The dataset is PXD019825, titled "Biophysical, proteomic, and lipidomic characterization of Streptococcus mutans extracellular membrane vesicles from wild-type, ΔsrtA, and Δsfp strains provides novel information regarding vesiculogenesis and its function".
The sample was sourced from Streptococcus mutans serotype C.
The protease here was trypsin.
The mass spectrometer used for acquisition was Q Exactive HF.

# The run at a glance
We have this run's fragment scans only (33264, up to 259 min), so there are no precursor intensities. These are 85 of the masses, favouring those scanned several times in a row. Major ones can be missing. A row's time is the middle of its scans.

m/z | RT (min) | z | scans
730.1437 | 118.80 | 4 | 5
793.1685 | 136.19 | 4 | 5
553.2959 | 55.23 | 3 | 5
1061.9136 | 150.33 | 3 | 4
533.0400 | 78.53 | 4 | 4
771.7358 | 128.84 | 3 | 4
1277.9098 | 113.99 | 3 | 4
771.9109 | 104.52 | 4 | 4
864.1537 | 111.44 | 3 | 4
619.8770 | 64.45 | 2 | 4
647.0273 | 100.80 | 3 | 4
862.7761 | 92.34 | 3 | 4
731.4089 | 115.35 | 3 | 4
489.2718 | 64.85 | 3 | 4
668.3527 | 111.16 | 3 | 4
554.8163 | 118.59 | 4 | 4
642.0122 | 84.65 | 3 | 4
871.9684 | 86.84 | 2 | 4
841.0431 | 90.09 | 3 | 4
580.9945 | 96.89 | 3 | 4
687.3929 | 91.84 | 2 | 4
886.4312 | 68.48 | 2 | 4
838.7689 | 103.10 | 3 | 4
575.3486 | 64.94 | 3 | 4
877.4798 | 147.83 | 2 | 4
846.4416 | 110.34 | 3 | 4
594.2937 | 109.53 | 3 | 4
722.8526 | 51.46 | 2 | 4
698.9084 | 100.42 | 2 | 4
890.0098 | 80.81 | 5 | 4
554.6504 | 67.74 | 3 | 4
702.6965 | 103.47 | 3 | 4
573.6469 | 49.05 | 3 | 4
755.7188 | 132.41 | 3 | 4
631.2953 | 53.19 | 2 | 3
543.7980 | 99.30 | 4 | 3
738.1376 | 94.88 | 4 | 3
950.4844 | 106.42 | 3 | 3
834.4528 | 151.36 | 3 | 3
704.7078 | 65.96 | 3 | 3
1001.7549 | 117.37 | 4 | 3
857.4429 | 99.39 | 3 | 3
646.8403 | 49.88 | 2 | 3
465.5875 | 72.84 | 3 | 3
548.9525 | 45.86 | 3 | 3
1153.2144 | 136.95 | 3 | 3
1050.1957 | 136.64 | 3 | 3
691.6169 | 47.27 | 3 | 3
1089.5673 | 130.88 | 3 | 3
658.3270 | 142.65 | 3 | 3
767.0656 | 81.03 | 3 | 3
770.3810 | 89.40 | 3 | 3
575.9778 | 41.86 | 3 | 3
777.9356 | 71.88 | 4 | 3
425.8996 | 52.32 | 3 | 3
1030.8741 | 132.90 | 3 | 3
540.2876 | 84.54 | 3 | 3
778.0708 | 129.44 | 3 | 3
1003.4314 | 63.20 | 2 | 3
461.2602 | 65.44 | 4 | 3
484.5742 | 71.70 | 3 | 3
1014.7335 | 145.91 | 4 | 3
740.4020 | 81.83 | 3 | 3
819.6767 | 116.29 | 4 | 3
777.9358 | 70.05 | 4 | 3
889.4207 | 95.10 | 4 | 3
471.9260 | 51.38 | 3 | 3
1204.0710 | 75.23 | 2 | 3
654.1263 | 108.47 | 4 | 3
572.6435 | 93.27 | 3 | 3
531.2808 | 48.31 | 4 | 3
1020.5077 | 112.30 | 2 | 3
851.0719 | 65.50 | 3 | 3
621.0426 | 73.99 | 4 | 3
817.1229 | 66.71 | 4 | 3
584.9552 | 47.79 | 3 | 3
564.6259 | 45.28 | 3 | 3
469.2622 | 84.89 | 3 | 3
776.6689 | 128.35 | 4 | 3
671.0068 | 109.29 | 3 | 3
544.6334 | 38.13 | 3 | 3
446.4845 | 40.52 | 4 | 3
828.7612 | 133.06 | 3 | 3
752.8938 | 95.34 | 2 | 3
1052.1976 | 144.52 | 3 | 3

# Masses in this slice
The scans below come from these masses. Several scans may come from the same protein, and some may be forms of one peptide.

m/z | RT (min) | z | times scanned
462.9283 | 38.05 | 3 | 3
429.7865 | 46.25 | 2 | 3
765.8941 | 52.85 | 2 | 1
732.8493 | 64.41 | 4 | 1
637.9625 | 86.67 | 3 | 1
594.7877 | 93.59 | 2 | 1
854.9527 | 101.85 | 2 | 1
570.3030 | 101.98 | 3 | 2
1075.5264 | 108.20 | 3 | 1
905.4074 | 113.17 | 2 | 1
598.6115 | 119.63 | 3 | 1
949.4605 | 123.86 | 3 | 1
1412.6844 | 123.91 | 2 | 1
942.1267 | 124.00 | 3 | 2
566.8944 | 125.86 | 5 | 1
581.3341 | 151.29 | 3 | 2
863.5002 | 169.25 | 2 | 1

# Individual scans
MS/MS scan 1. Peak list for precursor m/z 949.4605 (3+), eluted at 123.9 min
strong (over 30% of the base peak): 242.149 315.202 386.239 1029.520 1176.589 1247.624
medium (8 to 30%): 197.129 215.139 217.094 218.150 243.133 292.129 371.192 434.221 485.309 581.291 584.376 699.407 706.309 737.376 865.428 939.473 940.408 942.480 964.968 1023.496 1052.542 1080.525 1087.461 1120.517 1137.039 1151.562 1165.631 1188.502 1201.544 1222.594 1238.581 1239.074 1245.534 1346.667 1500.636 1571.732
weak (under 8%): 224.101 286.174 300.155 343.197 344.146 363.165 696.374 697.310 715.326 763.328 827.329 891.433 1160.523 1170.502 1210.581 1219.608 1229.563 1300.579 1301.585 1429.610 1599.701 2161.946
Identified fragments:
- y(2) +AK, 218.15
- y(3) +P, 315.20
- y(4) +A, 386.24
- y(5) +V, 485.31
- y(6) +V, 584.38
- y(7) +D, 699.41
- y(9) +NE, 942.48
- y(10) +S, 1029.52
- y(11) +F, 1176.59
- y(12) +A, 1247.62
- y(24)++, 1238.58
- b(3) +AGL, 242.15
- b(4) +E, 371.19
- b(8), 827.33
- b(9) +I, 940.41
- b(10) +F, 1087.46
- b(11) +T, 1188.50
- b(12) +G, 1245.53
- b(14) +PS, 1429.61
- b(15) +A, 1500.64
- b(16) +V, 1599.70
- y(23)-NH3++, 1201.54
- y(24)-H2O++, 1229.56
- b(11)-H2O, 1170.50
- a(4), 343.20
- a(11), 1160.52
- a(16), 1571.73
- internal LE-CO, 215.14
- internal LE, 243.13
- internal GLE, 300.16
- internal EDV, 344.15
- y(24)++ isotope, 1239.07
Ranking:
- AGLEGFDDIFTGPSAVAFSNEDVVAPAK with a sodium ion in place of a proton (+21.982 Da) (unlocalised) [90%]

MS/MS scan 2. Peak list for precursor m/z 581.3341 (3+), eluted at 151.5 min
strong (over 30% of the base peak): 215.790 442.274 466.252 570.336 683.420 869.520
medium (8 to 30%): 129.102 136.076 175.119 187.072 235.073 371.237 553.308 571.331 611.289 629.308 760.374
Identified fragments:
- y(1) +R, 175.12
- y(3) +PV, 371.24
- y(4) +A, 442.27
- y(5) +Q, 570.34
- y(6) +L, 683.42
- y(8) +SV, 869.52
- b(2) +EG, 187.07
- y(5)-NH3, 553.31
- internal SM[+15.9949], 235.07
Ranking:
- EGLLSM[+15.9949]LLSVLQAPVR [90%]

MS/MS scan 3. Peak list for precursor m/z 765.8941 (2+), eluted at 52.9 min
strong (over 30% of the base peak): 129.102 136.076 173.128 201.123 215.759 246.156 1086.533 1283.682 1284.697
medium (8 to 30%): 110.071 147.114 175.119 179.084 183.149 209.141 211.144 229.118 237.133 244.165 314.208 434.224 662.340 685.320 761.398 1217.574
Identified fragments:
- y(1) +K, 147.11
- y(4) +SAE, 434.22
- y(6) +LD, 662.34
- y(7) +V, 761.40
- y(10) +STH, 1086.53
- y(11) +M, 1217.57
- b(2) +SI, 201.12
- b(3) +L, 314.21
- y(1)-H2O, 129.10
- a(2), 173.13
- Imm-H, 110.07
Ranking:
- SILMSTHVLDSAEK [99%]

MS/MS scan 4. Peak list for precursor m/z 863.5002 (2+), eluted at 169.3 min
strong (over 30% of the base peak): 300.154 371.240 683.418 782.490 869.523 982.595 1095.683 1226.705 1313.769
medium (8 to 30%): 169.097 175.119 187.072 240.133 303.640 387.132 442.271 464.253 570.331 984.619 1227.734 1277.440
Relative to scan 2, this peptide measures about 15.99 Da lighter. Recurring here: that scan's b(2), y(1), y(3), y(4), y(5), y(6) and y(8).
Identified fragments:
- y(1) +R, 175.12
- y(3) +PV, 371.24
- y(4) +A, 442.27
- y(5) +Q, 570.33
- y(6) +L, 683.42
- y(7) +V, 782.49
- y(8) +S, 869.52
- y(9) +L, 982.60
- y(10) +L, 1095.68
- y(11) +M, 1226.71
- y(12) +S, 1313.77
- b(2) +EG, 187.07
- b(3) +L, 300.15
- internal AP, 169.10
Ranking:
- EGLLSMLLSVLQAPVR [99%]

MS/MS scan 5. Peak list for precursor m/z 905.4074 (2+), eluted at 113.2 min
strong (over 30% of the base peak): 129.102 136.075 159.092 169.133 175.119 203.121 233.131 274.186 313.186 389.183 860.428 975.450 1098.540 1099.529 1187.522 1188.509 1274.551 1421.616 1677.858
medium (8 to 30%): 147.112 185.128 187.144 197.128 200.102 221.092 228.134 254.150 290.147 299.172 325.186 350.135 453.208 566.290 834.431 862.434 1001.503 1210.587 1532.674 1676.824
Identified fragments:
- y(1) +R, 175.12
- y(2) +D, 290.15
- y(3) +Y, 453.21
- y(4) +I, 566.29
- y(6) +FF, 860.43
- y(7) +D, 975.45
- y(9) +PD, 1187.52
- y(10) +S, 1274.55
- y(11) +F, 1421.62
- b(3) +M[+15.9949]IQ, 389.18
- y(12)-NH3, 1532.67
- b(2)-CH4SO, 197.13
- b(3)-CH4SO, 325.19
- a(2), 233.13
- Imm-Y, 136.08
Ranking:
- M[+15.9949]IQFSPDDFFIYDR [99%]

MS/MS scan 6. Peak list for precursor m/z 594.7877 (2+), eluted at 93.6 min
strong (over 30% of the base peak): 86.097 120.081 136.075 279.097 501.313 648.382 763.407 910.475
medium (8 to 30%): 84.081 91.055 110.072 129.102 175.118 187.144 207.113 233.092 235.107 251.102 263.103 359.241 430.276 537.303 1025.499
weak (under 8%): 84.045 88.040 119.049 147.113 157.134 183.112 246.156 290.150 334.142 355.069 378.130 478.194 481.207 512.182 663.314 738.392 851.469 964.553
Identified fragments:
- y(1) +R, 175.12
- y(2) +A, 246.16
- y(3) +L, 359.24
- y(4) +A, 430.28
- y(5) +A, 501.31
- y(6) +F, 648.38
- y(7) +D, 763.41
- y(8) +F, 910.48
- y(9) +D, 1025.50
- b(2) +YD, 279.10
- a(2), 251.10
- internal DF-CO, 235.11
- internal DF, 263.10
- internal FAA, 290.15
- internal DFA, 334.14
- internal DFD, 378.13
- internal FDFA, 481.21
- Imm-L/I, 86.10
- Imm-D, 88.04
- Imm-F, 120.08
- Imm-Y, 136.08
Ranking:
- YDFDFAALAR [99%]

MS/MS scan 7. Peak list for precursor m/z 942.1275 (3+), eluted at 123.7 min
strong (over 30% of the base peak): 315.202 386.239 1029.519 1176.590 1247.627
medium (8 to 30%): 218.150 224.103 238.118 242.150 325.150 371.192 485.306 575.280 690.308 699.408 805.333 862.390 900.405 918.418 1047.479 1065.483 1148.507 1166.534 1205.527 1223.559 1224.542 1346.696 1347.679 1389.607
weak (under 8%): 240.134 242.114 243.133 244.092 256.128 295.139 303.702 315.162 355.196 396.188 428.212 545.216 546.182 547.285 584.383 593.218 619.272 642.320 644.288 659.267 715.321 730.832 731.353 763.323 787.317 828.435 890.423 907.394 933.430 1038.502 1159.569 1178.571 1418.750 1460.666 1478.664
Relative to scan 1, the neutral mass is about 22.00 Da lighter. Recurring here: that scan's y(3), y(4), y(5), y(6), y(7), y(10), y(11) and y(12). Shifted by that mass: that scan's b(8) to 805.33, b(9) to 918.42, b(10) to 1065.48, b(12) to 1223.56, b(15) to 1478.66.
Identified fragments:
- y(2) +AK, 218.15
- y(3) +P, 315.20
- y(4) +A, 386.24
- y(5) +V, 485.31
- y(6) +V, 584.38
- y(7) +D, 699.41
- y(8) +E, 828.44
- y(10) +SN, 1029.52
- y(11) +F, 1176.59
- y(12) +A, 1247.63
- y(13) +V, 1346.70
- b(3) +AGL, 242.15
- b(4) +E, 371.19
- b(5) +G, 428.21
- b(6) +F, 575.28
- b(7) +D, 690.31
- b(8) +D, 805.33
- b(9) +I, 918.42
- b(10) +F, 1065.48
- b(11) +T, 1166.53
- b(12) +G, 1223.56
- b(15) +PSA, 1478.66
- y(11)-NH3, 1159.57
- b(8)-H2O, 787.32
- b(9)-H2O, 900.41
- b(10)-H2O, 1047.48
- b(15)-H2O, 1460.67
- a(6), 547.29
- a(9), 890.42
- internal GPS-H2O, 224.10
- internal TGP-H2O, 238.12
- internal APA, 240.13
- internal GPS, 242.11
- internal LE, 243.13
- internal NE, 244.09
- internal TGP, 256.13
- internal PSAV, 355.20
Ranking:
- AGLEGFDDIFTGPSAVAFSNEDVVAPAK [99%]

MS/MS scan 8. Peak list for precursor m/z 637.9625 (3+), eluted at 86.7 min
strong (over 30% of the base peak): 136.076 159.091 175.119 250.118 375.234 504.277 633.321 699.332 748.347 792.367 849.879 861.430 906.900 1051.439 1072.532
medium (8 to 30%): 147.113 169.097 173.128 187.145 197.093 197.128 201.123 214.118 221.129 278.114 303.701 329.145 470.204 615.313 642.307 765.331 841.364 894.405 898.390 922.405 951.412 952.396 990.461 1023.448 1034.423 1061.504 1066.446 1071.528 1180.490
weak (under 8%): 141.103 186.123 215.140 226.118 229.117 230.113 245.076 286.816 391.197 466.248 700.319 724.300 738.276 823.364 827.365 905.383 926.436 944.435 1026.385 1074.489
Identified fragments: nothing assigned
Ranking: no reliable match

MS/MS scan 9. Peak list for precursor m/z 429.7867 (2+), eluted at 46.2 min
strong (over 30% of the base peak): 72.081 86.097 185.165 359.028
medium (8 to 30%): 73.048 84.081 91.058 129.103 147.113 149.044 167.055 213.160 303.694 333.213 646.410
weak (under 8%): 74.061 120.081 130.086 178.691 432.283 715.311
Identified fragments:
- y(1) +K, 147.11
- y(3) +SV, 333.21
- y(4) +V, 432.28
- y(6) +LT, 646.41
- b(2) +IV, 213.16
- y(1)-H2O, 129.10
- y(1)-NH3, 130.09
- a(2), 185.17
- Imm-V, 72.08
- Imm-T, 74.06
- Imm-K-NH3, 84.08
- Imm-L/I, 86.10
Ranking:
- IVLTVSVK [99%]

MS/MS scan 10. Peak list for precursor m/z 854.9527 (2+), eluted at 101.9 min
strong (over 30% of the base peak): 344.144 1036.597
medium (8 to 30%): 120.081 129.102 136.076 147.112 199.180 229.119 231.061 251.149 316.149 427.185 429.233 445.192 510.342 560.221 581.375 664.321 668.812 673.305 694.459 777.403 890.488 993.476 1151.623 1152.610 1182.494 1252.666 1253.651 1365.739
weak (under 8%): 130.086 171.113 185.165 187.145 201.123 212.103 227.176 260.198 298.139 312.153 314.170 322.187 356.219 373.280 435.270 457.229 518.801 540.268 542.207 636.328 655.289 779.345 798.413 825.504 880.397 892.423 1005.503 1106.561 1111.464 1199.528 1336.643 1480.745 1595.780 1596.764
Identified fragments:
- y(1) +K, 147.11
- y(2) +L, 260.20
- y(3) +L, 373.28
- y(4) +H, 510.34
- y(5) +A, 581.38
- y(6) +L, 694.46
- y(7) +M, 825.50
- y(9) +PN, 1036.60
- y(9)++, 518.80
- y(10) +D, 1151.62
- y(11) +T, 1252.67
- y(12) +L, 1365.74
- y(1)-H2O, 129.10
- y(1)-NH3, 130.09
- b(5)-NH3, 540.27
- b(6)-NH3, 655.29
- internal LAH, 322.19
- internal LAHL, 435.27
- internal DLTD, 445.19
- internal PNMLAH, 664.32
Ranking:
- INDLTDPNMLAHLLK at M+1 [90%]

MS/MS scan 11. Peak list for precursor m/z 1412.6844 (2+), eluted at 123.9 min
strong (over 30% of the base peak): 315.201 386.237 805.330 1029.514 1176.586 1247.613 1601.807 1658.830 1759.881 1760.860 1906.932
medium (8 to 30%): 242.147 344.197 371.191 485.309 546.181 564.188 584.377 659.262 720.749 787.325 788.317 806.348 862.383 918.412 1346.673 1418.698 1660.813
Same neutral mass as scan 7, at another charge and at about the same time. Shared peaks include scan 7's y(3), y(4), y(5), y(6), y(10), y(11), y(12) and y(13).
Identified fragments:
- y(3) +PAK, 315.20
- y(4) +A, 386.24
- y(5) +V, 485.31
- y(6) +V, 584.38
- y(10), 1029.51
- y(11) +F, 1176.59
- y(12) +A, 1247.61
- y(13) +V, 1346.67
- y(16) +PSA, 1601.81
- y(17) +G, 1658.83
- y(18) +T, 1759.88
- y(19) +F, 1906.93
- b(3) +AGL, 242.15
- b(4) +E, 371.19
- b(8), 805.33
- b(9) +I, 918.41
- b(8)-H2O, 787.33
Ranking:
- AGLEGFDDIFTGPSAVAFSNEDVVAPAK [99%]

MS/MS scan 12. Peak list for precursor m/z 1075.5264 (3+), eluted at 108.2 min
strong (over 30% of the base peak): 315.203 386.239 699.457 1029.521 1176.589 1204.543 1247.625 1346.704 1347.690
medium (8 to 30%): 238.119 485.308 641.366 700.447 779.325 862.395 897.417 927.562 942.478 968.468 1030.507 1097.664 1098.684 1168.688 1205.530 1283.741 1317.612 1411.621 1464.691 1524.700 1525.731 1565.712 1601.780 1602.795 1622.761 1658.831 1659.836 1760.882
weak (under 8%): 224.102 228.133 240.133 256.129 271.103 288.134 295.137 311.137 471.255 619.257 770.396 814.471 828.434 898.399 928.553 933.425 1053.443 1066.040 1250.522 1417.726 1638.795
Identified fragments:
- y(3) +PAK, 315.20
- y(4) +A, 386.24
- y(5) +V, 485.31
- y(8) +EDV, 828.43
- y(9) +N, 942.48
- y(10) +S, 1029.52
- y(11) +F, 1176.59
- y(12) +A, 1247.63
- y(13) +V, 1346.70
- y(14) +A, 1417.73
- y(17) +GPS, 1658.83
- b(5), 471.26
- b(7) +GL, 641.37
- b(8) +E, 770.40
- b(12), 1204.54
- b(13) +I, 1317.61
- b(14) +F, 1464.69
- b(16) +TG, 1622.76
- b(6)-NH3++, 256.13
- internal APA, 240.13
- y(17) isotope, 1659.84
Ranking:
- AAEKAGLEGFDDIFTGPSAVAFSNEDVVAPAK at M+1 [55%]

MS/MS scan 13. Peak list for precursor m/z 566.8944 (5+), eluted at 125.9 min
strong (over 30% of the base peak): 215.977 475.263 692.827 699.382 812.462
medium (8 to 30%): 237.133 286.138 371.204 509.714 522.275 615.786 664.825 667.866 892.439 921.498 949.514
Identified fragments:
- y(8), 812.46
- y(9) +H, 949.51
- y(9)++, 475.26
- y(13)++, 699.38
Ranking:
- QQLMSTSADKTIETIFSHPQAIAQGK [60%]

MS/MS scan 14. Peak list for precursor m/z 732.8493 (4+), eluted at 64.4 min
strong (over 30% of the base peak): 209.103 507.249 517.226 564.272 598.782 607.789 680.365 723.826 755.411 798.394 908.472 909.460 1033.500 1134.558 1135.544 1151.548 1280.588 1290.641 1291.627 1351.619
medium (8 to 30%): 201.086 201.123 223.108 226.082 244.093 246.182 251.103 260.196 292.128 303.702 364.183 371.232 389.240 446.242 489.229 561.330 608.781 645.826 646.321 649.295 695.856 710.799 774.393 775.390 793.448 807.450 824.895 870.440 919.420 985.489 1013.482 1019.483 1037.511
Identified fragments:
- y(2) +LK, 260.20
- y(3) +E, 389.24
- y(5) +YQ, 680.37
- y(6) +I, 793.45
- y(7) +D, 908.47
- y(8) +E, 1037.51
- y(9) +N, 1151.55
- y(10) +E, 1280.59
- y(11) +A, 1351.62
- b(2) +HA, 209.10
- b(6), 517.23
- b(8)++ +PL, 364.18
- b(9) +A, 798.39
- b(12) +SGA, 1013.48
- b(12)++, 507.25
- b(13)++ +N, 564.27
- b(14)++ +S, 607.79
- b(18)++, 824.90
- y(3)-H2O, 371.23
- b(14)-H2O++, 598.78
- b(16)-H2O++, 723.83
- a(6), 489.23
- a(12), 985.49
- internal AE, 201.09
- internal SL, 201.12
- internal SY-CO, 223.11
- internal EN-H2O, 226.08
- internal EN, 244.09
- internal SY, 251.10
- internal YQ, 292.13
Ranking:
- HAGGGHPLASGANSYSLAENEDIYQELK [99%]

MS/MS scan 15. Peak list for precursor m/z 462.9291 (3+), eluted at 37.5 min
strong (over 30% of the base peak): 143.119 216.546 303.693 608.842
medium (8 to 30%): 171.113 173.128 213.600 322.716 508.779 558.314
Identified fragments:
- y(5)++, 322.72
- y(8)++ +EQD, 508.78
- y(9)++ +V, 558.31
- y(10)++ +T, 608.84
- b(2) +GL, 171.11
- a(2), 143.12
Ranking:
- GLTVEQDTVLRR [90%]

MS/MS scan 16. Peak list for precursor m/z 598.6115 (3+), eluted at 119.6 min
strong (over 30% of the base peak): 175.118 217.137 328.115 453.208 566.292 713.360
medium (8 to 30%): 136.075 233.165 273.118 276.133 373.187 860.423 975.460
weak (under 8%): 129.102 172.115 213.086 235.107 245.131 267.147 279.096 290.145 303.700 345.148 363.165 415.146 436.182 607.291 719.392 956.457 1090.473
Compared with scan 5, this peptide measures about 15.99 Da lighter. Recurring here: that scan's y(1), y(2), y(3), y(4), y(6) and y(7). Shifted by that mass: that scan's b(3) to 373.19.
Identified fragments:
- y(1) +R, 175.12
- y(2) +D, 290.15
- y(3) +Y, 453.21
- y(4) +I, 566.29
- y(5) +F, 713.36
- y(6) +F, 860.42
- y(7) +D, 975.46
- y(8) +D, 1090.47
- b(2) +MI, 245.13
- b(3) +Q, 373.19
- b(5) +FS, 607.29
- y(2)-NH3, 273.12
- y(3)-NH3, 436.18
- a(2), 217.14
- internal PD, 213.09
- internal FS, 235.11
- internal QF, 276.13
- internal YD, 279.10
- internal PDD, 328.12
- internal QFS, 363.17
- internal SPDD, 415.15
- Imm-Y, 136.08
Ranking:
- MIQFSPDDFFIYDR [99%]

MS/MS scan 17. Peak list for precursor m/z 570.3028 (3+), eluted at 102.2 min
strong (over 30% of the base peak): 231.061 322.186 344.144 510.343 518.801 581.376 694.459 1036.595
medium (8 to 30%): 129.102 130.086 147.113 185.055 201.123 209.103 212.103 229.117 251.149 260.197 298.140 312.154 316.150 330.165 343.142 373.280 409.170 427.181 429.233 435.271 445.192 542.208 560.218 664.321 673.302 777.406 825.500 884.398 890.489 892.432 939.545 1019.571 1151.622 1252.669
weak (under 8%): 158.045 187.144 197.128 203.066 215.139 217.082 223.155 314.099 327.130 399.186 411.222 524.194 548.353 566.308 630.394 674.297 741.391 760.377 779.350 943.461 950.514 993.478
Identified fragments:
- y(1) +K, 147.11
- y(2) +I, 260.20
- y(3) +L, 373.28
- y(3)++, 187.14
- b(2) +ID, 229.12
- b(3) +D, 344.14
- y(1)-H2O, 129.10
- y(1)-NH3, 130.09
- a(2), 201.12
- a(3), 316.15
Ranking:
- IDDQRYLNGNFLIK [90%]

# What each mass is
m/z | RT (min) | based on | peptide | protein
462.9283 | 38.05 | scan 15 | GLTVEQDTVLRR | rplJ
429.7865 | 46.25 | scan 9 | IVLTVSVK | DUF4352 domain-containing protein (A0AAX1K3J3)
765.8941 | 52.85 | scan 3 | SILMSTHVLDSAEK | ABC transporter ATP-binding protein (A0AAX1K0Q1)
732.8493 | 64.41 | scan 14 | HAGGGHPLASGANSYSLAENEDIYQELK | nrnA
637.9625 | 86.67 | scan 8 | unlabelled | -
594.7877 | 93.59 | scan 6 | YDFDFAALAR | nrnA
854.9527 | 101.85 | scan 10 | INDLTDPNMLAHLLK at M+1 | gapC
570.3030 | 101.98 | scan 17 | IDDQRYLNGNFLIK | nrnA
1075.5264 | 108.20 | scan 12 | AAEKAGLEGFDDIFTGPSAVAFSNEDVVAPAK at M+1 (uncertain) | rplJ, if the peptide is right
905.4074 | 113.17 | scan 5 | M[+15.9949]IQFSPDDFFIYDR | DUF4352 domain-containing protein (A0AAX1K3J3)
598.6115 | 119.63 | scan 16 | MIQFSPDDFFIYDR | DUF4352 domain-containing protein (A0AAX1K3J3)
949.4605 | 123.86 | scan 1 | AGLEGFDDIFTGPSAVAFSNEDVVAPAK with a sodium ion in place of a proton (+21.982 Da); the site is not settled | rplJ
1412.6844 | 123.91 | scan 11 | AGLEGFDDIFTGPSAVAFSNEDVVAPAK | rplJ
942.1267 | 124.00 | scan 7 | AGLEGFDDIFTGPSAVAFSNEDVVAPAK | rplJ
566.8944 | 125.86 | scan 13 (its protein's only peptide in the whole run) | QQLMSTSADKTIETIFSHPQAIAQGK (uncertain) | pheA, if the peptide is right (rests on one peptide)
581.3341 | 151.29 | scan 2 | EGLLSM[+15.9949]LLSVLQAPVR | rplJ
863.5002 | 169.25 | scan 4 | EGLLSMLLSVLQAPVR | rplJ

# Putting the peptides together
- Scans 1, 2, 4, 7, 11 and 15: 3 peptides of Large ribosomal subunit protein uL10 (rplJ, Q8DUH2). These scans cover residues 33-44, 68-95 and 134-149 of its 167 residues. Scan 12 may belong here too.
- Scans 5, 9 and 16: 2 peptides of DUF4352 domain-containing protein (IGS65_002085, A0AAX1K3J3). These scans cover residues 125-132 and 138-151 of its 213 residues.
- Scans 6, 14 and 17: 3 peptides of Probable bifunctional oligoribonuclease and PAP phosphatase NrnA (nrnA, Q8DTN6). These scans cover residues 89-102, 178-187 and 279-306 of its 310 residues.